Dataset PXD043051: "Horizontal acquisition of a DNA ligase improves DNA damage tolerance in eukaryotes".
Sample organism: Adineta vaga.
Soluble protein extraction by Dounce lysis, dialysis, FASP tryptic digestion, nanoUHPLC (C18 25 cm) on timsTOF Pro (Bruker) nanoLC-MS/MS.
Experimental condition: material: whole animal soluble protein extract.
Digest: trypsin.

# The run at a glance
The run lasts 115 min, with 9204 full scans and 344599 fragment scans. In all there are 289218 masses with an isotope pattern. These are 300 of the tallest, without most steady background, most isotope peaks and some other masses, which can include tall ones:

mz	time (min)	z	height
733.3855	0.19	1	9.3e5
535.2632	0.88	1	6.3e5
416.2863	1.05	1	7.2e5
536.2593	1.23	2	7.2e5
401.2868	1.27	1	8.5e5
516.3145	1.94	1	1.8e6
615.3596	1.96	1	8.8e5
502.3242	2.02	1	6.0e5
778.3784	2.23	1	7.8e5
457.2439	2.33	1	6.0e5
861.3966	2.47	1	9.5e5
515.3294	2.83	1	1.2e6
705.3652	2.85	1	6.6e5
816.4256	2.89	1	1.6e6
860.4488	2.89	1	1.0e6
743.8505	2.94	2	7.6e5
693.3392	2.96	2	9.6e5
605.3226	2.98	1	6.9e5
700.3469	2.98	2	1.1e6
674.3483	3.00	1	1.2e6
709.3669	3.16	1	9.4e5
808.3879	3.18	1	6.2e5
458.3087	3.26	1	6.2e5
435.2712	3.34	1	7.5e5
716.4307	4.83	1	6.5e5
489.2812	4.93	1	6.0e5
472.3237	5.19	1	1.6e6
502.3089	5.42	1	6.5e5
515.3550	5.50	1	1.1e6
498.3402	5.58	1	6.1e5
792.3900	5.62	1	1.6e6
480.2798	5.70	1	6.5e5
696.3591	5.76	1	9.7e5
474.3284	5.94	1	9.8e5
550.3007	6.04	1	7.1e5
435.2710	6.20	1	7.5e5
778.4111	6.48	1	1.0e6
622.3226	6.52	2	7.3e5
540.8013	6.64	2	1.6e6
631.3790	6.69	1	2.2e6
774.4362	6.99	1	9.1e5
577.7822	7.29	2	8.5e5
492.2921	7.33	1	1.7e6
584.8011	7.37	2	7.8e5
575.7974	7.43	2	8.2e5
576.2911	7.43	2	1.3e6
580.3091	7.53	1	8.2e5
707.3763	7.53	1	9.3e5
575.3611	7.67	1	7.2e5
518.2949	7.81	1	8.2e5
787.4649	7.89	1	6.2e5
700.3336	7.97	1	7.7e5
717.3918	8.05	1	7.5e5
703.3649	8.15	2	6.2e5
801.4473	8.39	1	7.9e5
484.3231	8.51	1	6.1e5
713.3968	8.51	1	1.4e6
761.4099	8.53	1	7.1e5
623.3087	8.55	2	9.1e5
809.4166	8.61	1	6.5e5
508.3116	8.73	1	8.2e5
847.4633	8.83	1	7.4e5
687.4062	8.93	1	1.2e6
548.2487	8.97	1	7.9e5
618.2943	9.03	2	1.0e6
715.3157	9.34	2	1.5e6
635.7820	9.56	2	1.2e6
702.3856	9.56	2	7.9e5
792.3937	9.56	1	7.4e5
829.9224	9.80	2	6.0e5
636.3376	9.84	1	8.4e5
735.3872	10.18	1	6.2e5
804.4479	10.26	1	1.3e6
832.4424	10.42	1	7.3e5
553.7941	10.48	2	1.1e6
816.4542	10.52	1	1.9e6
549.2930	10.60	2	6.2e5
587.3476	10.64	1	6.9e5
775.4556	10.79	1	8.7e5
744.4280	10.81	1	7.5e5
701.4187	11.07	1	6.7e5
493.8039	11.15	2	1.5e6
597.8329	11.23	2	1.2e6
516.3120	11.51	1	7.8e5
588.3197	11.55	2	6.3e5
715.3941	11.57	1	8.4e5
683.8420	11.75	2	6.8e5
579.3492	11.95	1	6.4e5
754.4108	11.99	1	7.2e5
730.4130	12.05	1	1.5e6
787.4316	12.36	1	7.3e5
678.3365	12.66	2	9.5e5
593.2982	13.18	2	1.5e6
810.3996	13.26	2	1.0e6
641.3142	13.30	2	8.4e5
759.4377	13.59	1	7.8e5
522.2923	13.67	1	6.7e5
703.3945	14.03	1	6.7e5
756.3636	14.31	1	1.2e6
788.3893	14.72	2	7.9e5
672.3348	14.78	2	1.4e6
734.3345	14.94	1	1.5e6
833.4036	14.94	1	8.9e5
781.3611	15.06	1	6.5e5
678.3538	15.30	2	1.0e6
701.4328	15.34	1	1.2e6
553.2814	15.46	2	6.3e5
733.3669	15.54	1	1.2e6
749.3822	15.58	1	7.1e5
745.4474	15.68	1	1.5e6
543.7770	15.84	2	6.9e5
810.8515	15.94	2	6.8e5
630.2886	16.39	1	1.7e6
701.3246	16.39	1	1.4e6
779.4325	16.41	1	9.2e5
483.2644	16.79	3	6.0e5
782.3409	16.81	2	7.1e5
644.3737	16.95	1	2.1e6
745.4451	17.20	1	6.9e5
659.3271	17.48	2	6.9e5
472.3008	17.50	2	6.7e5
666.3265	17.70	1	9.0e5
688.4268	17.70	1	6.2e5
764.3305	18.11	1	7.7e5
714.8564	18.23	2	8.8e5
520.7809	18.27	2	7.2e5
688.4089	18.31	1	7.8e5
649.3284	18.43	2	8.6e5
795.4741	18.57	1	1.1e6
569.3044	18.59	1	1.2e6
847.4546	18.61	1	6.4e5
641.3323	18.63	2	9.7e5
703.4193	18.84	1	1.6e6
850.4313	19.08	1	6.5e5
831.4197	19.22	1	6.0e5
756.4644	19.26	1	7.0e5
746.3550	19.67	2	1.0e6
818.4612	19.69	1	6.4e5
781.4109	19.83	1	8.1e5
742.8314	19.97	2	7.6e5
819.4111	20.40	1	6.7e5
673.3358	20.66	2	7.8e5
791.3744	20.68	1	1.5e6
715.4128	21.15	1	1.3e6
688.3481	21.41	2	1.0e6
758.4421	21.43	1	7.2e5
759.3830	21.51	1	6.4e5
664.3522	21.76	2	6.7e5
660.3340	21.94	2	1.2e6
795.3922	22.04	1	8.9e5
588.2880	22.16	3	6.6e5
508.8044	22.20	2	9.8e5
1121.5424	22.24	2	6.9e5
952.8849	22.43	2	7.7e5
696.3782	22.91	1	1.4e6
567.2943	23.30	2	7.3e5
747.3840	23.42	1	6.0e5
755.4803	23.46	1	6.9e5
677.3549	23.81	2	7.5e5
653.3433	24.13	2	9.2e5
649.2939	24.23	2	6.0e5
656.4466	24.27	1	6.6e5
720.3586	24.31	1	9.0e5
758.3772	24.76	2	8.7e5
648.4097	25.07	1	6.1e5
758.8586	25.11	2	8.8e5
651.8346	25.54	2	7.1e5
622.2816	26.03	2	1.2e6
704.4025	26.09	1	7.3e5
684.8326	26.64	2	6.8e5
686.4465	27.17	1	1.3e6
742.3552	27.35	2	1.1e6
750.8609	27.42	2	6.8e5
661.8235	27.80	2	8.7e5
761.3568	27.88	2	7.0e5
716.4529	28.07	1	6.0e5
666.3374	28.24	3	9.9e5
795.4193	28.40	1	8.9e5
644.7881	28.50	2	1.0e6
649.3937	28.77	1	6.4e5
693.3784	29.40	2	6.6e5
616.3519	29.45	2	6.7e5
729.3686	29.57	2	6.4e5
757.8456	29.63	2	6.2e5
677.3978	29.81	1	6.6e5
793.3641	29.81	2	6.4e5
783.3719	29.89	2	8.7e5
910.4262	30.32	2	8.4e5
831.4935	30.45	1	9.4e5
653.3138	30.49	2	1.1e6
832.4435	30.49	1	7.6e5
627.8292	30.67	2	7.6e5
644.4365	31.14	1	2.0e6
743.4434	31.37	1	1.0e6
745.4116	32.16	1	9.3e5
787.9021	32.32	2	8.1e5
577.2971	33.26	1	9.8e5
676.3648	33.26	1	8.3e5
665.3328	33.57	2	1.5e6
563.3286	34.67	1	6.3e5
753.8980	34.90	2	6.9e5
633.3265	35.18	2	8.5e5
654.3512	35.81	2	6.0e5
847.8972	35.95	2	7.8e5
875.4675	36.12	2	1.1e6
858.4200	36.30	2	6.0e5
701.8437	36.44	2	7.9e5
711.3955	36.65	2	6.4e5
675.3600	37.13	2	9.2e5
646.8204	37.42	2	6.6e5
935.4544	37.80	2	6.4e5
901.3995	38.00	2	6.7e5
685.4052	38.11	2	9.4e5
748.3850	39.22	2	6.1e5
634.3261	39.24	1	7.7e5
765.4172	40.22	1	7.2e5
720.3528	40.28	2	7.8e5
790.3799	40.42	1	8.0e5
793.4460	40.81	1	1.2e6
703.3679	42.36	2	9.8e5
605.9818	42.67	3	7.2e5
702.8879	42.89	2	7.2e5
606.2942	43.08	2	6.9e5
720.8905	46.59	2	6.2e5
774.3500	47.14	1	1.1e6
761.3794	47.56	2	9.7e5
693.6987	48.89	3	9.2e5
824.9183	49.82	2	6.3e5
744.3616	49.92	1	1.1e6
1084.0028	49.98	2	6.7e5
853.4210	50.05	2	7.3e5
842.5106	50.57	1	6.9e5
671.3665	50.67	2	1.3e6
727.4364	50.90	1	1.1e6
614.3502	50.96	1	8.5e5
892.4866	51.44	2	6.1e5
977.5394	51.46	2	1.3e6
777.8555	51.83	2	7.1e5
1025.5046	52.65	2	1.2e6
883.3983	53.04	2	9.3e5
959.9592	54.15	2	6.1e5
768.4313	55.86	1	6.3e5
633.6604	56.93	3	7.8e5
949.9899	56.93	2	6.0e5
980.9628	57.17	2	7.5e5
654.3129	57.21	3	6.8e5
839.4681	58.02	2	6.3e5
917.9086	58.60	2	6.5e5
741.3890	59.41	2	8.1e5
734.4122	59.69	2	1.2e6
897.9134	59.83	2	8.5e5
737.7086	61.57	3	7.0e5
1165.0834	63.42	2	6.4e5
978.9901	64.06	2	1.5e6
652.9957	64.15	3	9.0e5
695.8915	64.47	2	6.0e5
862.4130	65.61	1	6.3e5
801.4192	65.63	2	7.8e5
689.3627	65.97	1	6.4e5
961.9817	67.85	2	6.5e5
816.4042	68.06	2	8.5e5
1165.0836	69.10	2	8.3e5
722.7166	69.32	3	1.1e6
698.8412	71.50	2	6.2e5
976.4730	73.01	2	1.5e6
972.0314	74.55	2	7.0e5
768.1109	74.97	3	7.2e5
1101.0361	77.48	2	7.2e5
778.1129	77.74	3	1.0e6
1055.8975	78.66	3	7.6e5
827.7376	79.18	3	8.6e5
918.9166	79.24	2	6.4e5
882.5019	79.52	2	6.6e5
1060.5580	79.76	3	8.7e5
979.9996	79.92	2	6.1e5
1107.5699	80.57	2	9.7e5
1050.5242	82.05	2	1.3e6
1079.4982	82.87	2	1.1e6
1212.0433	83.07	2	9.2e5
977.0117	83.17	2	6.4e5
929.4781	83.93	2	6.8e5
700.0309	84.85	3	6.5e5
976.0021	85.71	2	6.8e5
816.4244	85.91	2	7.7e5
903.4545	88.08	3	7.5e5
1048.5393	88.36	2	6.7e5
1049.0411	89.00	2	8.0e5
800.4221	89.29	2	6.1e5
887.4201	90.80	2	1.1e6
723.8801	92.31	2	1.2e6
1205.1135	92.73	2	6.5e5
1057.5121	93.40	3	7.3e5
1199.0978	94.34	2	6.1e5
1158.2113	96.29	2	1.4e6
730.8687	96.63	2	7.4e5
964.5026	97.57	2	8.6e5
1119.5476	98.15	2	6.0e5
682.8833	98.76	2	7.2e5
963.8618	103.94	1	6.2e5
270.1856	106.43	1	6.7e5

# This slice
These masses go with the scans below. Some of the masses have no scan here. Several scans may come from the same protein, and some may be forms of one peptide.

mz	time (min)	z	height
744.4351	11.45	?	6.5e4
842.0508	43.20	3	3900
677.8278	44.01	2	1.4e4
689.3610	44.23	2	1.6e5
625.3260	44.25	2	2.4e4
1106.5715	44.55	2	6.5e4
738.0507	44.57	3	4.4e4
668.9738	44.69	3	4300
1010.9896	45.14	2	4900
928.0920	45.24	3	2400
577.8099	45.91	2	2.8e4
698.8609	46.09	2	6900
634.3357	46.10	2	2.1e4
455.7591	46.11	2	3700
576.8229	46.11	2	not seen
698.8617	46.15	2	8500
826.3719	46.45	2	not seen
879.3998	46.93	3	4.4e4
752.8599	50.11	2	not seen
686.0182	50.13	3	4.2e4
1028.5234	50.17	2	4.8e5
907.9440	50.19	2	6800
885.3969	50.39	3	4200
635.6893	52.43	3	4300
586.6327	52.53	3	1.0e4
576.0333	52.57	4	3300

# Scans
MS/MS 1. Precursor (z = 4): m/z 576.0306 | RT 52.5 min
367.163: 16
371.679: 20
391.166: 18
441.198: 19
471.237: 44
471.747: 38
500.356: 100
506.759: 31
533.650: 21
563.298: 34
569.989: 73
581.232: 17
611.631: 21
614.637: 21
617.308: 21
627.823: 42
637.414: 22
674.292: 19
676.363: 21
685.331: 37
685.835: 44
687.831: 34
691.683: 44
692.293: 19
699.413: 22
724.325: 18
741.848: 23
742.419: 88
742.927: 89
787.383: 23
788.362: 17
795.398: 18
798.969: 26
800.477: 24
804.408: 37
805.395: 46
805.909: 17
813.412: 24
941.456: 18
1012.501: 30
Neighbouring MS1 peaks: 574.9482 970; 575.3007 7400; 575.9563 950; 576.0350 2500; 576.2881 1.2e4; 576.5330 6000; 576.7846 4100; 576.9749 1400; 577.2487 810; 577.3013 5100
Top candidate: DNQIHT[Dehydrated]LQDEIAHQDETIAK (prob. 0.25); D[Dehydrated]NQIHTLQDEIAHQDETIAK (prob. 0.15); other (prob. 0.60)
The doubt is over which residue is modified.
Source protein: a variant or close relative of Myosin heavy chain (EDS130_LOCUS17796, A0A814KYG7, Adineta ricciae), if the peptide is right
Labelled peaks for the leading candidate: y6 = 676.36, y8 = 941.46, y8++ = 471.24, y9 = 1012.50, y9++ = 506.76, y10++ = 563.30, y11++ = 627.82, y12++ = 685.33, y14++ = 805.91, b7 = 804.41, b6-NH3 = 674.29, b7-NH3 = 787.38, y12++ M+1 = 685.84

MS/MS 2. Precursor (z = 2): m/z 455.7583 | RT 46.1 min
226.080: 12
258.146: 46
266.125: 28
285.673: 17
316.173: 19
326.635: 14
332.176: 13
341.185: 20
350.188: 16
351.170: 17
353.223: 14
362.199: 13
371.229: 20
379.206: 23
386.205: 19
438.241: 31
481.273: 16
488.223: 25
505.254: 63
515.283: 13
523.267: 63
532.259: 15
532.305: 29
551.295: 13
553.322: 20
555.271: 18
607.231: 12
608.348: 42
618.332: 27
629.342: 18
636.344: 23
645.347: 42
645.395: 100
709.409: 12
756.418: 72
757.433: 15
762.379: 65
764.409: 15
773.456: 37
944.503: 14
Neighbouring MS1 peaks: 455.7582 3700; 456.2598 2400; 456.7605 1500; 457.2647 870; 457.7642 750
Top candidate: HQLGSLQK (prob. 0.99)
Source protein: a variant or close relative of Myosin heavy chain (EDS130_LOCUS17796, A0A814KYG7, Adineta ricciae)
Labelled peaks: y5 = 532.31, y6 = 645.40, y7 = 773.46, b2 = 266.13, b3 = 379.21, b5 = 523.27, b6 = 636.34, b7 = 764.41, y2-NH3 = 258.15, y3-NH3 = 371.23, y5-NH3 = 515.28, y7-NH3 = 756.42, b5-H2O = 505.25, b6-H2O = 618.33, a6 = 608.35, int(QLGS) = 386.21

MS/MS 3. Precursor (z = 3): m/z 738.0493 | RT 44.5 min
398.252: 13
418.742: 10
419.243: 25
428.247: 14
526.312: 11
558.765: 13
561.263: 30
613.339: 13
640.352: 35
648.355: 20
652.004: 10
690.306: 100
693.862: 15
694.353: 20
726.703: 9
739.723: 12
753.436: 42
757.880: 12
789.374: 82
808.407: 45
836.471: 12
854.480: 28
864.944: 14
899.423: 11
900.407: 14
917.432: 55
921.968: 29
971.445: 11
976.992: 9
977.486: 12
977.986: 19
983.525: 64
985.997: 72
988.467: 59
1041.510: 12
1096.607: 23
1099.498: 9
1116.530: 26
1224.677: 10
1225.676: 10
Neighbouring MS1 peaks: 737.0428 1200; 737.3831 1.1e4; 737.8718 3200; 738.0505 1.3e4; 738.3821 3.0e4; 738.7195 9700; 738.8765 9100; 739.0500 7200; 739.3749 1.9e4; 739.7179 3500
Top candidate: R[Methyl]VQQNITELQAQVEEEQR (prob. 0.85); other (prob. 0.15)
Source protein: a variant or close relative of Myosin heavy chain (EDS130_LOCUS17796, A0A814KYG7, Adineta ricciae)
Labelled peaks: y4 = 561.26, y5 = 690.31, y6 = 789.37, y7 = 917.43, y8 = 988.47, y9 = 1116.53, y9++ = 558.77, b3 = 398.25, b4 = 526.31, b5 = 640.35, b6 = 753.44, b7 = 854.48, b8 = 983.53, b9 = 1096.61, b10 = 1224.68, b11++ = 648.36, y7-H2O = 899.42, y7-NH3 = 900.41, y8-NH3 = 971.45, y9-NH3 = 1099.50, b7-H2O = 836.47, b7-H2O++ = 418.74, b10 M+1 = 1225.68

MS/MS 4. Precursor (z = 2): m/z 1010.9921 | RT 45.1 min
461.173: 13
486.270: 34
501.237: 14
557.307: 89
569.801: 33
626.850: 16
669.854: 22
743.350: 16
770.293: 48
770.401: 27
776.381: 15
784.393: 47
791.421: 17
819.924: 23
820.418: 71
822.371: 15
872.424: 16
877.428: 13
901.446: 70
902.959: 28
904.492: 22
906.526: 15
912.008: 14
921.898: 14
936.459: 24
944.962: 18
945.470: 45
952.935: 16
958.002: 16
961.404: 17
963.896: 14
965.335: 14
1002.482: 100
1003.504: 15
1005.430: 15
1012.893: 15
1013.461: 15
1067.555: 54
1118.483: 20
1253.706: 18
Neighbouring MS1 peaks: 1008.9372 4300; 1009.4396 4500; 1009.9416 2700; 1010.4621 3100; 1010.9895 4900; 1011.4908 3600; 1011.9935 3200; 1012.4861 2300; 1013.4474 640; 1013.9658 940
Top candidate: RTEVAPHLYAISDNAYSN (prob. 0.99)
Source protein: a variant or close relative of Myosin heavy chain (EDS130_LOCUS17796, A0A814KYG7, Adineta ricciae)
Labelled peaks: y7 = 770.29, b4 = 486.27, b5 = 557.31, b7 = 791.42, b8 = 904.49, b9 = 1067.56, b10++ = 569.80, b12++ = 669.85, b14++ = 784.39, b15++ = 819.92, b16++ = 901.45, b17++ = 944.96, b17-NH3++ = 936.46, p-NH3++ = 1002.48

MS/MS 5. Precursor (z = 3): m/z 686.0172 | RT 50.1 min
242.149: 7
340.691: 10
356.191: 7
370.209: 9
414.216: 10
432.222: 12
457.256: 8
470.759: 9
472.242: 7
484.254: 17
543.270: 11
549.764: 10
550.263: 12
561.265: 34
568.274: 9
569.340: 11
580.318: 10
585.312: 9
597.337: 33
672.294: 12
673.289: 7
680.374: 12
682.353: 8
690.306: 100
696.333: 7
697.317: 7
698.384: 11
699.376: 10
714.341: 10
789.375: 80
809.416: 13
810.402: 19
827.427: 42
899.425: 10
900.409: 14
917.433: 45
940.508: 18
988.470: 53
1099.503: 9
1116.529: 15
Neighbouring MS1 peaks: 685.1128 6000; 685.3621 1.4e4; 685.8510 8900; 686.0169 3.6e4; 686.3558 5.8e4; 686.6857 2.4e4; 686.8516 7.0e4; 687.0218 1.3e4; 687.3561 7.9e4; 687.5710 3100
Top candidate: no confident match

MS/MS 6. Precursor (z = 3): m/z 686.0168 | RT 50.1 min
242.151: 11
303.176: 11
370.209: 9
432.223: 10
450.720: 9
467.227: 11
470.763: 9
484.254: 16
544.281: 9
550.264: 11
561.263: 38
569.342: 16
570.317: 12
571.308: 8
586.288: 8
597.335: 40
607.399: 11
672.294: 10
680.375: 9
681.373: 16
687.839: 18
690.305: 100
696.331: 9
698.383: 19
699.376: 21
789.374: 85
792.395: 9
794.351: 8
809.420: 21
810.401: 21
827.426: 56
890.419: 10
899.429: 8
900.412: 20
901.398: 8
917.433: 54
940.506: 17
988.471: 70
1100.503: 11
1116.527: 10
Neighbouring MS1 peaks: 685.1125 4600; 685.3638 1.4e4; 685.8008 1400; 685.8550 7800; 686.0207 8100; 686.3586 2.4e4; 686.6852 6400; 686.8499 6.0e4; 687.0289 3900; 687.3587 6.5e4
Top candidate: not identified

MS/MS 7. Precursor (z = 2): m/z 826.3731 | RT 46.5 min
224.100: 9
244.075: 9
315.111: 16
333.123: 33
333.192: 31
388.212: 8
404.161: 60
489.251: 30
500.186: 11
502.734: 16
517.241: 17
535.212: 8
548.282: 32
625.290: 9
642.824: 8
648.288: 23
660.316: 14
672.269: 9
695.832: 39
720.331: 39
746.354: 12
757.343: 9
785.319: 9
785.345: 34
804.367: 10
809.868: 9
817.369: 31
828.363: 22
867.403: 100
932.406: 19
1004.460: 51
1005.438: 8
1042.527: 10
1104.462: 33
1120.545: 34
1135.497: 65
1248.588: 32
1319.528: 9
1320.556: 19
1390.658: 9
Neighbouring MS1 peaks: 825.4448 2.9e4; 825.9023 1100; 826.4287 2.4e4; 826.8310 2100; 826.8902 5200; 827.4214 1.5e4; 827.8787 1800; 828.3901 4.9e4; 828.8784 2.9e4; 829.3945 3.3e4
Top candidate: C[Carbamidomethyl]TAAIMHFGN[Deamidated]SQWK (prob. 0.98)
Source protein: a variant or close relative of Myosin heavy chain (EDS130_LOCUS17796, A0A814KYG7, Adineta ricciae)
Labelled peaks: y2 = 333.19, y4 = 548.28, y6 = 720.33, y7 = 867.40, y8 = 1004.46, y8++ = 502.73, y9 = 1135.50, y10 = 1248.59, y11++ = 660.32, y12 = 1390.66, y12++ = 695.83, y13++ = 746.35, b3 = 333.12, b4 = 404.16, b5 = 517.24, b6 = 648.29, b7 = 785.35, b8 = 932.41, b10 = 1104.46, b2-H2O = 244.08, b3-H2O = 315.11, a5 = 489.25, p-H2O++ = 817.37

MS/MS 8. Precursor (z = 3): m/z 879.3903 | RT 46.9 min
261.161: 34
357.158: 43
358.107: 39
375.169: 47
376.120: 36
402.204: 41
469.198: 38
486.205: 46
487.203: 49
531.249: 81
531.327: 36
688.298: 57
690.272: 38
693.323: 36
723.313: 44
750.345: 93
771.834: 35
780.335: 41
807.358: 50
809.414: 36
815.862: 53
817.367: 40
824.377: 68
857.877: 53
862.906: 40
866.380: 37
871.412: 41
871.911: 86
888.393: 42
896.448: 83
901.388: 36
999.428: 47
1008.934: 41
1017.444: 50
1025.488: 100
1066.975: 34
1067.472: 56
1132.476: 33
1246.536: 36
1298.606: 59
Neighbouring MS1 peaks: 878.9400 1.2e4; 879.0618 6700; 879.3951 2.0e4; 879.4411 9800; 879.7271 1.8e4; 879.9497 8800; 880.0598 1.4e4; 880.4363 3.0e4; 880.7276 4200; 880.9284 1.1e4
Top candidate: no peptide assigned

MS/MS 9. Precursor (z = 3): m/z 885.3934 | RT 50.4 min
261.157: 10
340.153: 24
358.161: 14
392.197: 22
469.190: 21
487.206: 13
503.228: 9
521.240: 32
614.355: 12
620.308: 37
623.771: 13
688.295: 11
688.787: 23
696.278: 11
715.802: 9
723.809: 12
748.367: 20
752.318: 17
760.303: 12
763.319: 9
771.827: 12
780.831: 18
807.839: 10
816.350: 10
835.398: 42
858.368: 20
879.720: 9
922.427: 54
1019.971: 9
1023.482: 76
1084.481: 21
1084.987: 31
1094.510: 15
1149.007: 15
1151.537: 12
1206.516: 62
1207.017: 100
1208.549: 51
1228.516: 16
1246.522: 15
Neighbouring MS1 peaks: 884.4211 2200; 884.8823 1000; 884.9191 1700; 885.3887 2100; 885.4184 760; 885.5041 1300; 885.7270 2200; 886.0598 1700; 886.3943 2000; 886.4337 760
Top candidate: ELDEMN[Deamidated]DRLEEAGGATSSQVEMNK (prob. 0.45); EIDEMN[Deamidated]DRLEEAGGATSSQVEMNK (prob. 0.45)
The I/L forms fit the peaks equally well.
Source protein: a variant or close relative of Myosin heavy chain (EDS130_LOCUS17796, A0A814KYG7, Adineta ricciae)
Labelled peaks for the leading candidate: y2 = 261.16, y3 = 392.20, y4 = 521.24, y5 = 620.31, y6 = 748.37, y7 = 835.40, y8 = 922.43, y9 = 1023.48, y10 = 1094.51, y11 = 1151.54, y12 = 1208.55, y20++ = 1084.48, y21++ = 1149.01, y22++ = 1206.52, b3 = 358.16, b4 = 487.21, b10 = 1246.52, b10++ = 623.77, b11++ = 688.30, b12++ = 723.81, b13++ = 752.32, b14++ = 780.83, b15++ = 816.35, y4-H2O = 503.23, b3-H2O = 340.15, b4-H2O = 469.19, b10-H2O = 1228.52, b14-H2O++ = 771.83, b15-NH3++ = 807.84, b16-NH3++ = 858.37, p-NH3+++ = 879.72, y20++ M+1 = 1084.99, y22++ M+1 = 1207.02

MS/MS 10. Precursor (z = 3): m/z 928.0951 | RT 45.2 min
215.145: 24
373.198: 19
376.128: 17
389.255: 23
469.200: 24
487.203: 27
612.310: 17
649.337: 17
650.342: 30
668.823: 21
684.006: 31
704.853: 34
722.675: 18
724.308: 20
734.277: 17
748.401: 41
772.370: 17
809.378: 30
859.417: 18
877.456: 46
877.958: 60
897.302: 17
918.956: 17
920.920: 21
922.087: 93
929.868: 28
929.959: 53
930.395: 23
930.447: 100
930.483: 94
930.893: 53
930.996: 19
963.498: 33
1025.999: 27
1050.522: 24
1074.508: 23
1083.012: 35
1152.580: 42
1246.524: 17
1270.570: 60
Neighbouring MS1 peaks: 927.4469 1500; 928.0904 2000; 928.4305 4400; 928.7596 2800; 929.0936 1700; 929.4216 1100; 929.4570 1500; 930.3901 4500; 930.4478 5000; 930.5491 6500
Top candidate: ELDEMN[Deamidated]DRLEEAGGATSSQVEMNKK (prob. 0.35); other (prob. 0.65)
Source protein: a variant or close relative of Myosin heavy chain (EDS130_LOCUS17796, A0A814KYG7, Adineta ricciae), if the peptide is right
Labelled peaks: y3 = 389.26, y5 = 649.34, y6 = 748.40, y8 = 963.50, y9 = 1050.52, y13++ = 668.82, y20++ = 1083.01, y23++ = 1270.57, b4 = 487.20, b10 = 1246.52, y20-NH3++ = 1074.51, b4-H2O = 469.20, p-H2O+++ = 922.09

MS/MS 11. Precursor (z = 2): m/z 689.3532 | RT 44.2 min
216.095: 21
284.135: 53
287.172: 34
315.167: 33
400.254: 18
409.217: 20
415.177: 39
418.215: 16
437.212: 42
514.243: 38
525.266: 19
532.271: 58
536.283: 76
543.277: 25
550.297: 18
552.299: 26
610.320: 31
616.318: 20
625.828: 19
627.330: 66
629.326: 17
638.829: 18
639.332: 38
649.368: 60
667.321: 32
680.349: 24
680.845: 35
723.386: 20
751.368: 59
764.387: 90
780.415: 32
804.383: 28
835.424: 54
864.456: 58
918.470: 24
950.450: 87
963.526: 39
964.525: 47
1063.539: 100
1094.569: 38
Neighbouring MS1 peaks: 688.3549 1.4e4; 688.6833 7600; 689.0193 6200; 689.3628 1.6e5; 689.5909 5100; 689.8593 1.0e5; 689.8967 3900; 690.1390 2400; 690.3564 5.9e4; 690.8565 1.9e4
Top candidate: TGGVLDAHLVMHQ (prob. 0.99)
Source protein: a variant or close relative of Myosin heavy chain (EDS130_LOCUS17796, A0A814KYG7, Adineta ricciae)
Labelled peaks: y2 = 284.14, y3 = 415.18, y4 = 514.24, y5 = 627.33, y6 = 764.39, y7 = 835.42, y7++ = 418.22, y8 = 950.45, y9 = 1063.54, y9++ = 532.27, y11++ = 610.32, y12++ = 638.83, b3 = 216.10, b4 = 315.17, b6 = 543.28, b8 = 751.37, b9 = 864.46, b10 = 963.53, b11 = 1094.57, b12++ = 616.32, b6-H2O = 525.27, a4 = 287.17, p-H2O++ = 680.35, p-NH3++ = 680.85, int(LDAH) = 437.21, b10 M+1 = 964.53

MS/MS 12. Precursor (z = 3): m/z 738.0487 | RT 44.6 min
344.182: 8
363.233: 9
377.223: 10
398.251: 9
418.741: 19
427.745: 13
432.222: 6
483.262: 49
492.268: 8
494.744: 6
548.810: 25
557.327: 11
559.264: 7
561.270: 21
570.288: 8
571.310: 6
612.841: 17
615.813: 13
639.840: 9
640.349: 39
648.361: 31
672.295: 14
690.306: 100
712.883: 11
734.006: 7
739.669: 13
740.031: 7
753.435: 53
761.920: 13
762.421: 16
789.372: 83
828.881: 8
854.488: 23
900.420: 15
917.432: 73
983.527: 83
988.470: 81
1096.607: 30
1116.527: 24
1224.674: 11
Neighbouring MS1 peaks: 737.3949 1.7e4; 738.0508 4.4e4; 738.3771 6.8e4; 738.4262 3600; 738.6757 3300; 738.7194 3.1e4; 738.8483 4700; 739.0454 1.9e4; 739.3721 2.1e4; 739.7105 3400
The same precursor as scan 3 and at about the same time. The peaks in common include that scan's b10, b11++, y4, y5, y6, y7, y8 and y9.
Top candidate: R[Methyl]VQQNITELQAQVEEEQR (prob. 0.85); other (prob. 0.15)
Source protein: a variant or close relative of Myosin heavy chain (EDS130_LOCUS17796, A0A814KYG7, Adineta ricciae)
Labelled peaks: y3 = 432.22, y4 = 561.27, y5 = 690.31, y6 = 789.37, y7 = 917.43, y8 = 988.47, y8++ = 494.74, y9 = 1116.53, b3 = 398.25, b5 = 640.35, b6 = 753.44, b6++ = 377.22, b7 = 854.49, b7++ = 427.75, b8 = 983.53, b8++ = 492.27, b9 = 1096.61, b9++ = 548.81, b10 = 1224.67, b10++ = 612.84, b11++ = 648.36, b13++ = 761.92, y5-H2O = 672.30, y7-NH3 = 900.42, b7-H2O++ = 418.74, b8-H2O++ = 483.26, b11-NH3++ = 639.84, int(ITE) = 344.18, b13++ M+1 = 762.42

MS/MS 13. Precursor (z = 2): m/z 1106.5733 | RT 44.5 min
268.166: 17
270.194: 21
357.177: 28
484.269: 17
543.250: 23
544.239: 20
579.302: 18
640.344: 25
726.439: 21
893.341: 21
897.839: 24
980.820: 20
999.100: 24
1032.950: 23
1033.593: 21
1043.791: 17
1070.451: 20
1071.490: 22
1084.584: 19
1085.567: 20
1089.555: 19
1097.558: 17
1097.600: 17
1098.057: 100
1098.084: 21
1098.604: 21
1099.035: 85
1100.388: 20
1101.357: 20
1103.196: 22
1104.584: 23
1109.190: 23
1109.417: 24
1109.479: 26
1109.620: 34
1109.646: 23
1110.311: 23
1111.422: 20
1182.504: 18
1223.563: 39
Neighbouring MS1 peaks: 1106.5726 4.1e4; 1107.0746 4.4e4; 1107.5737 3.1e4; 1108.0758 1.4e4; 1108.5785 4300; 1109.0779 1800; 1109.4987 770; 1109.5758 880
Top candidate: none found

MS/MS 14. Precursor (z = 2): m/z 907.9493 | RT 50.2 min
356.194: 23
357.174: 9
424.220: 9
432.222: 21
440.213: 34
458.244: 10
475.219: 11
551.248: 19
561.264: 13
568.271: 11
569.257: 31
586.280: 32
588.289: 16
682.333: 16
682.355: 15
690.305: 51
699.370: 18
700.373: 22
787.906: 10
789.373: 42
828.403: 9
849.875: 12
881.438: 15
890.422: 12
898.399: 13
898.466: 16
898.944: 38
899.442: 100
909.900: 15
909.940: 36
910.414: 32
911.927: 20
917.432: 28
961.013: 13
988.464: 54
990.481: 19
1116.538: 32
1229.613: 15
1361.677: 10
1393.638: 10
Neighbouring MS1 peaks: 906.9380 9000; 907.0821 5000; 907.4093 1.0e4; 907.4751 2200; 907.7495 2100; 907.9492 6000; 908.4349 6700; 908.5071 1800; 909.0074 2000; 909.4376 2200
Against scan 12, this peptide measures about 397.24 Da lighter. Shared peaks include that scan's y3, y4, y5, y6, y7, y8 and y9. Moved by the same mass: scan 12's b6 to 356.19 (b3 here), b8 to 586.28 (b5 here), b9 to 699.37 (b6 here).
Top candidate: QNITELQAQVEEEQR (prob. 0.99)
Source protein: a variant or close relative of Myosin heavy chain (EDS130_LOCUS17796, A0A814KYG7, Adineta ricciae)
Labelled peaks: y3 = 432.22, y4 = 561.26, y5 = 690.31, y6 = 789.37, y7 = 917.43, y8 = 988.46, y9 = 1116.54, y10 = 1229.61, b3 = 356.19, b5 = 586.28, b6 = 699.37, b8 = 898.47, b4-NH3 = 440.21, b5-H2O = 568.27, b5-NH3 = 569.26, b6-NH3 = 682.33, b8-NH3 = 881.44, p-H2O++ = 898.94, p-NH3++ = 899.44

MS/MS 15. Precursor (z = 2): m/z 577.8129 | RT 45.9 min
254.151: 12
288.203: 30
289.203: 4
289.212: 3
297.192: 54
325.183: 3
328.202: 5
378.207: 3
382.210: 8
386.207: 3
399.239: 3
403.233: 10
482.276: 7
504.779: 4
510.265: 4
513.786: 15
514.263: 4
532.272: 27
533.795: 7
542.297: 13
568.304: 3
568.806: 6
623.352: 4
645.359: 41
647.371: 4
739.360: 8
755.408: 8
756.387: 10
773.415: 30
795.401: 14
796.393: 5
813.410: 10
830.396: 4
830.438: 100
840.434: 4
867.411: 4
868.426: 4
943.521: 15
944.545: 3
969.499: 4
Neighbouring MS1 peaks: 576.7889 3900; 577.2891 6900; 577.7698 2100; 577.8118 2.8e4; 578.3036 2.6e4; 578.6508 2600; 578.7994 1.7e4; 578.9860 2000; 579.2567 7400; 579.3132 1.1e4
Top candidate: AGT[Dehydrated]LGQLEDLR (prob. 0.90)
Source protein: a variant or close relative of Myosin heavy chain (EDS130_LOCUS17796, A0A814KYG7, Adineta ricciae)
Labelled peaks: y2 = 288.20, y3 = 403.23, y4 = 532.27, y5 = 645.36, y6 = 773.42, y7 = 830.44, y8 = 943.52, y9++ = 513.79, y10++ = 542.30, b4 = 325.18, b5 = 382.21, b6 = 510.27, b7 = 623.35, b9 = 867.41, y3-NH3 = 386.21, y4-H2O = 514.26, y6-H2O = 755.41, y6-NH3 = 756.39, y6-H2O++ = 378.21, y7-NH3 = 813.41, y9-H2O++ = 504.78, a4 = 297.19, a6 = 482.28, p-H2O++ = 568.81, int(GT[Dehydrated]L) = 254.15

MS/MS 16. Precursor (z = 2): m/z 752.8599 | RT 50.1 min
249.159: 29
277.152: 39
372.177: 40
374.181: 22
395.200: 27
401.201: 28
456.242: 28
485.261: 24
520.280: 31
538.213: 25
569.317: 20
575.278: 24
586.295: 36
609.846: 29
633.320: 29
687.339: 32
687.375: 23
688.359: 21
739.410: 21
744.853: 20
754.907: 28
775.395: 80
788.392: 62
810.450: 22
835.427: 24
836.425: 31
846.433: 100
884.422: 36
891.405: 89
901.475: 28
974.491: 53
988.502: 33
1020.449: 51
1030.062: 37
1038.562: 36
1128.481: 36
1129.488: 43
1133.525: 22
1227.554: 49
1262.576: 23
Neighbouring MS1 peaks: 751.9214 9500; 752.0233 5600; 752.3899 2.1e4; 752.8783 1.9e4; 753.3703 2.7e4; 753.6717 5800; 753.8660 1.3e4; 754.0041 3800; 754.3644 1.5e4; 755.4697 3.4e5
Top candidate: IEELEEELESER (prob. 0.85); other (prob. 0.15)
Source protein: Myosin heavy chain (EDS130_LOCUS11407, A0A814BX04, Adineta ricciae)
Labelled peaks: y5 = 633.32, y7 = 891.41, y8 = 1020.45, y9 = 1133.53, y10 = 1262.58, b3 = 372.18, b4 = 485.26

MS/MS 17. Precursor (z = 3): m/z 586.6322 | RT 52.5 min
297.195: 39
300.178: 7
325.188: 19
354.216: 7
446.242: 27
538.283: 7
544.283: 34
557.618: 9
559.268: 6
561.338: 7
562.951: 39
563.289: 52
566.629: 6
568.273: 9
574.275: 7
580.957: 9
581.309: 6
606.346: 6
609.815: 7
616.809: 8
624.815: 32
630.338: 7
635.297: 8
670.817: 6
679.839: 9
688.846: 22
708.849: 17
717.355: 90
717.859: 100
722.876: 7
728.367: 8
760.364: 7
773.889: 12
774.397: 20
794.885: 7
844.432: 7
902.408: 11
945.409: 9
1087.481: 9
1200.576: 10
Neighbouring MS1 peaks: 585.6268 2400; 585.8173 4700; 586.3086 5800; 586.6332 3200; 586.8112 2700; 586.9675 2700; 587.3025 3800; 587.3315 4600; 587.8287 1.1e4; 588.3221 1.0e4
Top candidate: AGT[Dehydrated]LGQLEDMRDAALSK (prob. 0.85); other (prob. 0.15)
Source protein: a variant or close relative of Myosin heavy chain (EDS130_LOCUS17796, A0A814KYG7, Adineta ricciae)
Labelled peaks: y8++ = 446.24, y10++ = 568.27, y11++ = 624.82, y12++ = 688.85, y13++ = 717.36, y16+++ = 562.95, b4 = 325.19, b12++ = 635.30, b13++ = 670.82, y10-H2O++ = 559.27, y12-H2O++ = 679.84, y13-NH3++ = 708.85, p-NH3+++ = 580.96, y16+++ M+1 = 563.29, y13++ M+1 = 717.86

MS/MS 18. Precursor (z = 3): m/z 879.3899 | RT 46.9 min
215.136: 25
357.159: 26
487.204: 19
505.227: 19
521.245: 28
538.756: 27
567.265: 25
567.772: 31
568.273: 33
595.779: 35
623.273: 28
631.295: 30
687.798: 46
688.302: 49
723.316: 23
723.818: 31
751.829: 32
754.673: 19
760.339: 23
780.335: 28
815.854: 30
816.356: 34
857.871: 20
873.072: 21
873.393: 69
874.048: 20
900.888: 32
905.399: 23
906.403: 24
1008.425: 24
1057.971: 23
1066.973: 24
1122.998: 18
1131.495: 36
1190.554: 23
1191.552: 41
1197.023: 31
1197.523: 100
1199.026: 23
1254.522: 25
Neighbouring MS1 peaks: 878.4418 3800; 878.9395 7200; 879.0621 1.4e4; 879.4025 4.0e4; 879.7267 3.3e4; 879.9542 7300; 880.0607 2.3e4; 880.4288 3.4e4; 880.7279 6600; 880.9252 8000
Top candidate: ELDEMNDRLEEAGGATSSQ[Ammonia-loss]VEMNK (prob. 0.30); ELDEMNDRLEEAGGATSSQVEMN[Ammonia-loss]K (prob. 0.15); EIDEMNDRLEEAGGATSSQVEMN[Ammonia-loss]K (prob. 0.15); other (prob. 0.40)
Source protein: a variant or close relative of Myosin heavy chain (EDS130_LOCUS17796, A0A814KYG7, Adineta ricciae), if the peptide is right
Labelled peaks for the leading candidate: y4 = 521.25, y8 = 905.40, y12 = 1191.55, y21+++ = 760.34, y22++ = 1197.52, b4 = 487.20, b10++ = 623.27, b11++ = 687.80, b12++ = 723.32, b13++ = 751.83, b14++ = 780.34, b15++ = 815.85, b21++ = 1123.00, y20-NH3++ = 1066.97, y21-NH3++ = 1131.50, b16-NH3++ = 857.87, b17-H2O++ = 900.89, a2 = 215.14, p-H2O+++ = 873.39, b11++ M+1 = 688.30, b12++ M+1 = 723.82, b15++ M+1 = 816.36, y8 M+1 = 906.40

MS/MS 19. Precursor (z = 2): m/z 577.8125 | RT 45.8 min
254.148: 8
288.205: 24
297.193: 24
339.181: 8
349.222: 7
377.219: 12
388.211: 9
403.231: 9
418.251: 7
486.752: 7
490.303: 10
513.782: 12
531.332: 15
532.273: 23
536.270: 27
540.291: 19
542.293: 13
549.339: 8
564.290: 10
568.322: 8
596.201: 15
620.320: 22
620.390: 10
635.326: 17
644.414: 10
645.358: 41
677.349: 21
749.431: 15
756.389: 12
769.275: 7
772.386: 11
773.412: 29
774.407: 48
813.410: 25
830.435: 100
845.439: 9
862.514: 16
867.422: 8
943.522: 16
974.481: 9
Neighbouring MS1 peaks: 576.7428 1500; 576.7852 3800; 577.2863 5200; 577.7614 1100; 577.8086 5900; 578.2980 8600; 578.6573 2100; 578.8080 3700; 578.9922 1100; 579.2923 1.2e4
Same precursor as scan 15 and at about the same time. Recurring here: scan 15's y3, y4, y5, y6, y7, y8, y9++ and y10++.
Top candidate: AGT[Dehydrated]LGQLEDLR (prob. 0.90)
Source protein: a variant or close relative of Myosin heavy chain (EDS130_LOCUS17796, A0A814KYG7, Adineta ricciae)
Labelled peaks: y2 = 288.21, y3 = 403.23, y4 = 532.27, y5 = 645.36, y6 = 773.41, y7 = 830.44, y8 = 943.52, y9++ = 513.78, y10++ = 542.29, b9 = 867.42, y6-NH3 = 756.39, y7-NH3 = 813.41, int(GT[Dehydrated]L) = 254.15

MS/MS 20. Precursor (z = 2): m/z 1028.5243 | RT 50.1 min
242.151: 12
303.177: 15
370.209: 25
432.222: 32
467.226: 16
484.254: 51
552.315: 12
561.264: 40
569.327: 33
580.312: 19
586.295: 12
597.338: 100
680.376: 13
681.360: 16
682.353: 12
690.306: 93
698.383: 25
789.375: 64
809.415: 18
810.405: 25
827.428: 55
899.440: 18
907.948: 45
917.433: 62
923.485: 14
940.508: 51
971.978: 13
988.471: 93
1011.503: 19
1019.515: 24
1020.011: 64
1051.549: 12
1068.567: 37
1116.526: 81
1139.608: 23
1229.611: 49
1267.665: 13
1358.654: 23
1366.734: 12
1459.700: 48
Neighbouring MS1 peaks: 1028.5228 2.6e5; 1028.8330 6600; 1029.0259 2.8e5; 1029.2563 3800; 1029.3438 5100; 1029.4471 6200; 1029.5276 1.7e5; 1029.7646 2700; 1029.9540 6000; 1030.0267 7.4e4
Top candidate: unassigned

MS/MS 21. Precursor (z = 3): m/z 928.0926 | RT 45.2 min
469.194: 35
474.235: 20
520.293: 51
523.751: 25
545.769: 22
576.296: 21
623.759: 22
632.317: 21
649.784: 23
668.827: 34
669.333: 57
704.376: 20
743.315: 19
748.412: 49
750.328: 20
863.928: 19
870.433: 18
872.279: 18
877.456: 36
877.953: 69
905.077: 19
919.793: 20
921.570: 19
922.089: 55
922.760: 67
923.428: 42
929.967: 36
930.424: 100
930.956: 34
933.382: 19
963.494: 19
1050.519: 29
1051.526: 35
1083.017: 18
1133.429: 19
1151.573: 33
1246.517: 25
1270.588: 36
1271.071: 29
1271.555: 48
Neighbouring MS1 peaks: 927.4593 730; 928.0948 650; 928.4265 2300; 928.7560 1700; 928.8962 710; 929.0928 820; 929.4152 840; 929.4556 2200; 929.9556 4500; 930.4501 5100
Top candidate: ELDEMN[Deamidated]DRLEEAGGATSSQVEMNKK (prob. 0.40); EIDEMN[Deamidated]DRLEEAGGATSSQVEMNKK (prob. 0.40); other (prob. 0.20)
The I/L forms fit the peaks equally well.
Source protein: a variant or close relative of Myosin heavy chain (EDS130_LOCUS17796, A0A814KYG7, Adineta ricciae)
Labelled peaks for the leading candidate: y4 = 520.29, y6 = 748.41, y8 = 963.49, y9 = 1050.52, y10 = 1151.57, y10++ = 576.30, y13++ = 668.83, y20++ = 1083.02, y23++ = 1270.59, b10 = 1246.52, b10++ = 623.76, y5-NH3 = 632.32, b4-H2O = 469.19, b13-H2O++ = 743.32, p-H2O+++ = 922.09, y9 M+1 = 1051.53

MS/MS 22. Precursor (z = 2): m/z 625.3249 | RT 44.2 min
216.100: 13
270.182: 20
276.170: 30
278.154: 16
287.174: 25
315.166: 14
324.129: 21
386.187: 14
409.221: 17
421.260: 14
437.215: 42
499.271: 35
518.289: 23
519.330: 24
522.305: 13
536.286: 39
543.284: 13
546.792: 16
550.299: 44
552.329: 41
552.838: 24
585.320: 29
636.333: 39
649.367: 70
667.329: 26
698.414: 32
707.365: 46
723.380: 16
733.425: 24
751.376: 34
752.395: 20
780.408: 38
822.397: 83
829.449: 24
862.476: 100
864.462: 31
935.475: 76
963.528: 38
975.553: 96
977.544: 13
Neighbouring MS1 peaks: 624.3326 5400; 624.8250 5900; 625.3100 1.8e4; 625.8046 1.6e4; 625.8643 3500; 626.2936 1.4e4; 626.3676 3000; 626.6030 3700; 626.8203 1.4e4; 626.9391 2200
Relative to scan 11, the neutral mass is about 128.06 Da lighter. Shared peaks include that scan's b3, b4, b6, b8, b9 and b10. Shifted by that mass: that scan's y4 to 386.19 (y3 here), y5 to 499.27 (y4 here), y6 to 636.33 (y5 here), y7 to 707.37 (y6 here), y8 to 822.40 (y7 here).
Top candidate: TGGVLDAHLVMH (prob. 0.99)
Source protein: a variant or close relative of Myosin heavy chain (EDS130_LOCUS17796, A0A814KYG7, Adineta ricciae)
Labelled peaks: y3 = 386.19, y4 = 499.27, y5 = 636.33, y6 = 707.37, y7 = 822.40, y8 = 935.48, b3 = 216.10, b4 = 315.17, b6 = 543.28, b8 = 751.38, b9 = 864.46, b10 = 963.53, a4 = 287.17, a8 = 723.38, int(GVL) = 270.18, int(DAH) = 324.13, int(AHLV) = 421.26, int(LDAH) = 437.22

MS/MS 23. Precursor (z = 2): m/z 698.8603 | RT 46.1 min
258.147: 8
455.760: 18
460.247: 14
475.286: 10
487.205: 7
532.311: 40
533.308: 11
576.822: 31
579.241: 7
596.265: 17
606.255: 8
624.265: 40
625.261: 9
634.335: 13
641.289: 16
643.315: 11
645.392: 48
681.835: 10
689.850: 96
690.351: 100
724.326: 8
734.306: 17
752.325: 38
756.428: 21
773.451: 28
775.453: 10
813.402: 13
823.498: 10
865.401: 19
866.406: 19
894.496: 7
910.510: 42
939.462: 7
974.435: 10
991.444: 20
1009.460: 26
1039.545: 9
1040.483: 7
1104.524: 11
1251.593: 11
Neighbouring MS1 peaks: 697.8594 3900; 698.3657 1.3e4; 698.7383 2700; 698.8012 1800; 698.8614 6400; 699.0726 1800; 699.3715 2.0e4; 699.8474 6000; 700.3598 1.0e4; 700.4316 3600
Compared with scan 2, this peptide measures about 486.20 Da heavier. Recurring here: scan 2's y5, y6 and y7. Shifted by that mass: scan 2's b2 to 752.33 (b6 here), b3 to 865.40 (b7 here), b5 to 1009.46 (b9 here).
Top candidate: EDLEHQLGSLQK (prob. 0.99)
Source protein: a variant or close relative of Myosin heavy chain (EDS130_LOCUS17796, A0A814KYG7, Adineta ricciae)
Labelled peaks: y4 = 475.29, y5 = 532.31, y6 = 645.39, y7 = 773.45, y8 = 910.51, y8++ = 455.76, y9 = 1039.55, y10++ = 576.82, y11++ = 634.34, b4 = 487.21, b5 = 624.27, b6 = 752.33, b7 = 865.40, b9 = 1009.46, y2-NH3 = 258.15, y7-NH3 = 756.43, b5-H2O = 606.26, b6-H2O = 734.31, b9-H2O = 991.44, b10-H2O = 1104.52, a5 = 596.27, a6 = 724.33, p-H2O++ = 689.85, p-NH3++ = 690.35, b7 M+1 = 866.41

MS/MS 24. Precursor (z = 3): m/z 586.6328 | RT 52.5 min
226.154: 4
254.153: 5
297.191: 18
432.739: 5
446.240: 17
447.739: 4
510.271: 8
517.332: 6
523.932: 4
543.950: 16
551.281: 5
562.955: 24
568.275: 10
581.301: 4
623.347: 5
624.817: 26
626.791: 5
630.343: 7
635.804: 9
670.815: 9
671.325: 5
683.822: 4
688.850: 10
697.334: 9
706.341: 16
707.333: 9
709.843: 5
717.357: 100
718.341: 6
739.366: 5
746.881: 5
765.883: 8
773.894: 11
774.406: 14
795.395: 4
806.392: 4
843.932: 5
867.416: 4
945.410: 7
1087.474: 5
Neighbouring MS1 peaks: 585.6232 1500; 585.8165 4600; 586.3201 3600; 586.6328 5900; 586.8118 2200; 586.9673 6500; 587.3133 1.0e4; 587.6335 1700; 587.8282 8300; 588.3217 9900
The same precursor as scan 17 and at about the same time. Shared peaks include scan 17's b13++, y8++, y10++, y11++, y12++, y13++ and y16+++.
Top candidate: AGT[Dehydrated]LGQLEDMRDAALSK (prob. 0.85); other (prob. 0.15)
Source protein: a variant or close relative of Myosin heavy chain (EDS130_LOCUS17796, A0A814KYG7, Adineta ricciae)
Labelled peaks: y8++ = 446.24, y10++ = 568.28, y11++ = 624.82, y12++ = 688.85, y13++ = 717.36, y14++ = 773.89, y15+++ = 543.95, y16++ = 843.93, y16+++ = 562.96, b6 = 510.27, b7 = 623.35, b9 = 867.42, b13++ = 670.82, b14++ = 706.34, b16++ = 806.39, b12-NH3++ = 626.79, b14-H2O++ = 697.33, int(GT[Dehydrated]L) = 254.15

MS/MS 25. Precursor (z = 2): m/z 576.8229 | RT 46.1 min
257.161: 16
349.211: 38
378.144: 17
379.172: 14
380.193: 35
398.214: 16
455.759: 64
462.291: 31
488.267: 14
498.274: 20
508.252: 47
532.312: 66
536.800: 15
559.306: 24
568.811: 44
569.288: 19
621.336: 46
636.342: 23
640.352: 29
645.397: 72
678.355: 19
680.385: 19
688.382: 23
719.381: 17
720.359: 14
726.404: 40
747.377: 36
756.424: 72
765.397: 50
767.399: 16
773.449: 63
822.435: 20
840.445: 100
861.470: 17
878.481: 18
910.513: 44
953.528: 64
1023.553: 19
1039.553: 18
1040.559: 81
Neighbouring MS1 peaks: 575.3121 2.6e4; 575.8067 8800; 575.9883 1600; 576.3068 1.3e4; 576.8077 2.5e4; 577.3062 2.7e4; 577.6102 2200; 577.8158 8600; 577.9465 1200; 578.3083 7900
Compared with scan 2, the neutral mass is about 242.13 Da heavier. Recurring here: scan 2's y5, y6 and y7. Shifted by that mass: scan 2's b2 to 508.25 (b4 here), b3 to 621.34 (b5 here), b5 to 765.40 (b7 here), b6 to 878.48 (b8 here).
Top candidate: LEHQLGSLQK (prob. 0.99)
Source protein: a variant or close relative of Myosin heavy chain (EDS130_LOCUS17796, A0A814KYG7, Adineta ricciae)
Labelled peaks: y5 = 532.31, y6 = 645.40, y7 = 773.45, y8 = 910.51, y8++ = 455.76, y9 = 1039.55, b3 = 380.19, b4 = 508.25, b5 = 621.34, b6 = 678.36, b7 = 765.40, b8 = 878.48, y2-H2O = 257.16, y7-NH3 = 756.42, b7-H2O = 747.38

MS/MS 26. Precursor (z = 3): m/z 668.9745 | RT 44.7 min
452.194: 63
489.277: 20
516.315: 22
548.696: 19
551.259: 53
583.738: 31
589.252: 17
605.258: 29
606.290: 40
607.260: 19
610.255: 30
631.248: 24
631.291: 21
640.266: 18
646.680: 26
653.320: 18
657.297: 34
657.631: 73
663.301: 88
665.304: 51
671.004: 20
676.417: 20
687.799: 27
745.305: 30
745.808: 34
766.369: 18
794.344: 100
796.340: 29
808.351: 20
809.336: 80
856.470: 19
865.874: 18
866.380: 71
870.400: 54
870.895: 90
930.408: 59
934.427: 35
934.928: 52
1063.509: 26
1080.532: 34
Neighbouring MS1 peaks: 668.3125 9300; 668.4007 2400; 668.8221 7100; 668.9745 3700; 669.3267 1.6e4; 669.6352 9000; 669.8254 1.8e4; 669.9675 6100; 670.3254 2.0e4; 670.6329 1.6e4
Top candidate: HQDAVNEMGEQIDQLQK with a sodium ion in place of a proton (+21.982 Da); the site is not settled (prob. 0.90)
Source protein: a variant or close relative of Myosin heavy chain (EDS130_LOCUS17796, A0A814KYG7, Adineta ricciae)
Labelled peaks: y4 = 516.32, y9 = 1080.53, y10++ = 606.29, y15++ = 870.40, y16++ = 934.43, b4 = 452.19, b5 = 551.26, b6 = 665.30, b7 = 794.34, b11++ = 631.25, b13++ = 745.31, b14++ = 809.34, b15++ = 865.87, y9-NH3 = 1063.51, p-NH3+++ = 663.30, b13++ M+1 = 745.81, y15++ M+1 = 870.90, y16++ M+1 = 934.93

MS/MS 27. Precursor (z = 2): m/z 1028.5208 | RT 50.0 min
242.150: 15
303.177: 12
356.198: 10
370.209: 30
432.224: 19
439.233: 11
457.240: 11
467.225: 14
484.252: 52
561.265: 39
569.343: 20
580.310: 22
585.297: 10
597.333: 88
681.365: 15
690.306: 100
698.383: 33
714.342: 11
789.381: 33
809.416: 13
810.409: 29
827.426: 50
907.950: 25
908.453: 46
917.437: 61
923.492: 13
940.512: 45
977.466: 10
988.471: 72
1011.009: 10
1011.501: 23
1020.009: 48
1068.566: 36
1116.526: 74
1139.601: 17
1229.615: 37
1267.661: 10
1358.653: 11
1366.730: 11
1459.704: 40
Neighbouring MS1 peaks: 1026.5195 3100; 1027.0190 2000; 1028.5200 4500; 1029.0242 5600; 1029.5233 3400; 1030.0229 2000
Top candidate: unidentified

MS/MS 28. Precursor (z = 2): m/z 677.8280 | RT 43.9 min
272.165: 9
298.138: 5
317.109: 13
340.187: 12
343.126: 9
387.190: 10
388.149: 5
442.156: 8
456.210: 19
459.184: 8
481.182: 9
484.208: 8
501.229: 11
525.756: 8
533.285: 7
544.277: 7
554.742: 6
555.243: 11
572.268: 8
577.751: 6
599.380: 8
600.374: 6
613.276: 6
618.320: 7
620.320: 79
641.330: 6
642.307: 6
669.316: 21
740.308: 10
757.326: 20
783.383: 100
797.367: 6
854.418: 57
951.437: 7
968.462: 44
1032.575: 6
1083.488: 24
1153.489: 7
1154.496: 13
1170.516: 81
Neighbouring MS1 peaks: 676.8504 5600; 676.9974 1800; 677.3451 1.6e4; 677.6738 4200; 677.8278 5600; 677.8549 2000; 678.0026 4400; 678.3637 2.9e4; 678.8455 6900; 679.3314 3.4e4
Top candidate: AISDNAYSNMLR (prob. 0.99)
Source protein: a variant or close relative of Myosin heavy chain (EDS130_LOCUS17796, A0A814KYG7, Adineta ricciae)
Labelled peaks: y4 = 533.29, y5 = 620.32, y6 = 783.38, y7 = 854.42, y8 = 968.46, y9 = 1083.49, y10 = 1170.52, y11++ = 642.31, b3 = 272.17, b4 = 387.19, b5 = 501.23, b6 = 572.27, y8-NH3 = 951.44, y10-NH3 = 1153.49, b5-NH3 = 484.21, b6-NH3 = 555.24, p-NH3++ = 669.32, int(SDN) = 317.11, int(SDNA) = 388.15

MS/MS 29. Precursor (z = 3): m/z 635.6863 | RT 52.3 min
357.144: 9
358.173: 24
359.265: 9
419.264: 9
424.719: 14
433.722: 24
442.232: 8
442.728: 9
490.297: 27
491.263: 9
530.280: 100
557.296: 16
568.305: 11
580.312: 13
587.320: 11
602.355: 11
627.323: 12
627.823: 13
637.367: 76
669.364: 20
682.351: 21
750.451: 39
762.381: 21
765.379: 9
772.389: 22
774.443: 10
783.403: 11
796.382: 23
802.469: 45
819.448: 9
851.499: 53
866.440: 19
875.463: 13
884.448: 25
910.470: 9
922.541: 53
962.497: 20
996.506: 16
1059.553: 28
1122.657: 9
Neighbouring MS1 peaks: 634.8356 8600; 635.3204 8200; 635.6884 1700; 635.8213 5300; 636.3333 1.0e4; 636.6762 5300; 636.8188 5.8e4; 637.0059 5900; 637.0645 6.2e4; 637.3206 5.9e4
Top candidate: NKDPINTTVATLFAK[Carbamidomethyl]SK (prob. 0.65); NKDPINTTVATLFAKSK[Carbamidomethyl] (prob. 0.05); other (prob. 0.30)
The doubt is over which residue is modified.
Source protein: a variant or close relative of Myosin heavy chain (EDS130_LOCUS17796, A0A814KYG7, Adineta ricciae), if the peptide is right
Labelled peaks for the leading candidate: y3 = 419.26, y4 = 490.30, y5 = 637.37, y6 = 750.45, y7 = 851.50, y8 = 922.54, y10 = 1122.66, y12++ = 669.36, y14++ = 774.44, b3 = 358.17, b5 = 568.31, b6 = 682.35, b7 = 783.40, b8 = 884.45, b8++ = 442.73, b7-H2O = 765.38, b8-H2O = 866.44, b8-H2O++ = 433.72, int(FAK[Carbamidomethyl]S) = 491.26

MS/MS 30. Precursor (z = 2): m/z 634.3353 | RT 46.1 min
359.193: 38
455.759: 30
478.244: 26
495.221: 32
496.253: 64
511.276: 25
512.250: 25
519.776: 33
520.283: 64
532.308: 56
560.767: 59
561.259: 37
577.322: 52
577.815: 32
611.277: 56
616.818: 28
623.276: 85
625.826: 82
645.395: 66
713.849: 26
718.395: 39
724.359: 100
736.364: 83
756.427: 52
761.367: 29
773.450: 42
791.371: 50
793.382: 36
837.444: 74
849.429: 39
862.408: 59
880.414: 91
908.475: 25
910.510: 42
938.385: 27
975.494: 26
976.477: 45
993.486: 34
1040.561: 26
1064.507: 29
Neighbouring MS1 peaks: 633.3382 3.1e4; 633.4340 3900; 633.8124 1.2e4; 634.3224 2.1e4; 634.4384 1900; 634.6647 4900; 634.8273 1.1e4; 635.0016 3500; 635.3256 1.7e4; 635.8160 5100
Against scan 25, this peptide measures about 115.02 Da heavier. Shared peaks include scan 25's y5, y6, y7, y8 and y8++. Shifted by that mass: that scan's b3 to 495.22 (b4 here), b4 to 623.28 (b5 here), b5 to 736.36 (b6 here), b6 to 793.38 (b7 here), b7 to 880.41 (b8 here).
Top candidate: DLEHQLGSLQK (prob. 0.99)
Source protein: a variant or close relative of Myosin heavy chain (EDS130_LOCUS17796, A0A814KYG7, Adineta ricciae)
Labelled peaks: y5 = 532.31, y6 = 645.40, y7 = 773.45, y8 = 910.51, y8++ = 455.76, y9++ = 520.28, b4 = 495.22, b5 = 623.28, b6 = 736.36, b7 = 793.38, b8 = 880.41, b9 = 993.49, y7-NH3 = 756.43, y9-H2O++ = 511.28, b8-H2O = 862.41, b9-H2O = 975.49, b9-NH3 = 976.48, p-NH3++ = 625.83

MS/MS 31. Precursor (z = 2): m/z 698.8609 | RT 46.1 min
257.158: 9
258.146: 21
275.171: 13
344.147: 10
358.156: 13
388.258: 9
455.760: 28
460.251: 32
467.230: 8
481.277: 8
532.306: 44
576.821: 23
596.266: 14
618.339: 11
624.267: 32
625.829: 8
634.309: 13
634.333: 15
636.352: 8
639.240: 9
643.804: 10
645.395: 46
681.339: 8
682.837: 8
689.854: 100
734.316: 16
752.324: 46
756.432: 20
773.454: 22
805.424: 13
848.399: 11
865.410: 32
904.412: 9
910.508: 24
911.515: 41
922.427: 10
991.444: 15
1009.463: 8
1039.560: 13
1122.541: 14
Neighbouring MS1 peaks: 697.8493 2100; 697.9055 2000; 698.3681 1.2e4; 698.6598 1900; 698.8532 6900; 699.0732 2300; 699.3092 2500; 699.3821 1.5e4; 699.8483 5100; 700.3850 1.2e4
The same precursor as scan 23 and at about the same time. The peaks in common include scan 23's y5, y6, y7, y8, y8++, y9, y10++ and y11++.
Top candidate: EDLEHQLGSLQK (prob. 0.99)
Source protein: a variant or close relative of Myosin heavy chain (EDS130_LOCUS17796, A0A814KYG7, Adineta ricciae)
Labelled peaks: y2 = 275.17, y3 = 388.26, y5 = 532.31, y6 = 645.40, y7 = 773.45, y8 = 910.51, y8++ = 455.76, y9 = 1039.56, y10++ = 576.82, y11++ = 634.33, b3 = 358.16, b5 = 624.27, b6 = 752.32, b7 = 865.41, b8 = 922.43, b9 = 1009.46, b10 = 1122.54, y2-NH3 = 258.15, y7-NH3 = 756.43, y11-NH3++ = 625.83, b6-H2O = 734.32, b8-H2O = 904.41, b9-H2O = 991.44, a5 = 596.27, p-H2O++ = 689.85

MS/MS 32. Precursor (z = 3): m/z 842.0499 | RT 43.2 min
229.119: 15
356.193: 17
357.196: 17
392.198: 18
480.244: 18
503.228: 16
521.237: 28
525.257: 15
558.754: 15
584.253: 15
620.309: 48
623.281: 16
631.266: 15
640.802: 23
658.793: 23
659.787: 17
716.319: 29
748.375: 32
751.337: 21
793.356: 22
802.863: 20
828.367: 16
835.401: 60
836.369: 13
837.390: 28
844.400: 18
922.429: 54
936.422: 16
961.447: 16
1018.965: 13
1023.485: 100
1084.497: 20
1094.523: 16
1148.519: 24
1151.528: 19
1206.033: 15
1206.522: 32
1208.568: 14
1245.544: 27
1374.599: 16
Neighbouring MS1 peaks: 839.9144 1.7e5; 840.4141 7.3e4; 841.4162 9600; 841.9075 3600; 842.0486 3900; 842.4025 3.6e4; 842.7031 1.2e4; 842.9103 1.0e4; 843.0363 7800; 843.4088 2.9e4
Top candidate: LDEMNDRLEEAGGATSSQVEMNK (prob. 0.50); IDEMNDRLEEAGGATSSQVEMNK (prob. 0.50)
The I/L forms fit the peaks equally well.
Source protein: a variant or close relative of Myosin heavy chain (EDS130_LOCUS17796, A0A814KYG7, Adineta ricciae)
Labelled peaks for the leading candidate: y3 = 392.20, y4 = 521.24, y5 = 620.31, y6 = 748.38, y7 = 835.40, y8 = 922.43, y9 = 1023.49, y10 = 1094.52, y11 = 1151.53, y12 = 1208.57, y18++ = 961.45, y21++ = 1148.52, y22++ = 1206.03, b2 = 229.12, b9++ = 558.75, b10 = 1245.54, b10++ = 623.28, b11++ = 658.79, b14++ = 751.34, y4-H2O = 503.23, b15-NH3++ = 793.36, p-NH3+++ = 836.37

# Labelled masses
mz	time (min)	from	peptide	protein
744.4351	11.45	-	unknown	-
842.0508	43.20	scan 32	LDEMNDRLEEAGGATSSQVEMNK (I or L uncertain)	a variant or close relative of Myosin heavy chain (A0A814KYG7)
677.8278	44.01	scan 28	AISDNAYSNMLR	a variant or close relative of Myosin heavy chain (A0A814KYG7)
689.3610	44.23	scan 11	TGGVLDAHLVMHQ	a variant or close relative of Myosin heavy chain (A0A814KYG7)
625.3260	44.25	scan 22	TGGVLDAHLVMH	a variant or close relative of Myosin heavy chain (A0A814KYG7)
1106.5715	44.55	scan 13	unknown	-
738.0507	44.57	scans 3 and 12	R[Methyl]VQQNITELQAQVEEEQR	a variant or close relative of Myosin heavy chain (A0A814KYG7)
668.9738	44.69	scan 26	HQDAVNEMGEQIDQLQK with a sodium ion in place of a proton (+21.982 Da) (unlocalised)	a variant or close relative of Myosin heavy chain (A0A814KYG7)
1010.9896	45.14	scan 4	RTEVAPHLYAISDNAYSN	a variant or close relative of Myosin heavy chain (A0A814KYG7)
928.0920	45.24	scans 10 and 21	ELDEMN[Deamidated]DRLEEAGGATSSQVEMNKK (I or L uncertain)	a variant or close relative of Myosin heavy chain (A0A814KYG7)
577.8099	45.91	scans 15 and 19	AGT[Dehydrated]LGQLEDLR	a variant or close relative of Myosin heavy chain (A0A814KYG7)
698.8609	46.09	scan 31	EDLEHQLGSLQK	a variant or close relative of Myosin heavy chain (A0A814KYG7)
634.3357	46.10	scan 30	DLEHQLGSLQK	a variant or close relative of Myosin heavy chain (A0A814KYG7)
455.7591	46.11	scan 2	HQLGSLQK	a variant or close relative of Myosin heavy chain (A0A814KYG7)
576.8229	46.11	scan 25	LEHQLGSLQK	a variant or close relative of Myosin heavy chain (A0A814KYG7)
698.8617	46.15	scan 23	EDLEHQLGSLQK	a variant or close relative of Myosin heavy chain (A0A814KYG7)
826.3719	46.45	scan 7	C[Carbamidomethyl]TAAIMHFGN[Deamidated]SQWK	a variant or close relative of Myosin heavy chain (A0A814KYG7)
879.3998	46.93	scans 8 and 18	ELDEMNDRLEEAGGATSSQ[Ammonia-loss]VEMNK (only a guess)	a variant or close relative of Myosin heavy chain (A0A814KYG7), if the peptide is right
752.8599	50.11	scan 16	IEELEEELESER	Myosin heavy chain (A0A814BX04)
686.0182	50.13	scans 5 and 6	unknown	-
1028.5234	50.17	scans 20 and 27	unknown	-
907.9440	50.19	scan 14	QNITELQAQVEEEQR	a variant or close relative of Myosin heavy chain (A0A814KYG7)
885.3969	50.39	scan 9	ELDEMN[Deamidated]DRLEEAGGATSSQVEMNK (I or L uncertain)	a variant or close relative of Myosin heavy chain (A0A814KYG7)
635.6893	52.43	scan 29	NKDPINTTVATLFAK[Carbamidomethyl]SK (uncertain)	a variant or close relative of Myosin heavy chain (A0A814KYG7), if the peptide is right
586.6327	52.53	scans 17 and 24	AGT[Dehydrated]LGQLEDMRDAALSK	a variant or close relative of Myosin heavy chain (A0A814KYG7)
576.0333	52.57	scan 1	DNQIHT[Dehydrated]LQDEIAHQDETIAK (only a guess)	a variant or close relative of Myosin heavy chain (A0A814KYG7), if the peptide is right

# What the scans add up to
- Scans 2, 3, 4, 7, 9, 11, 12, 14, 15, 17, 19, 21, 22, 23, 24, 25, 26, 28, 30, 31 and 32: 17 peptides of Myosin heavy chain (EDS130_LOCUS17796, A0A814KYG7, Adineta ricciae) or of its close relatives. Scans 1, 10, 18 and 29 may belong here too.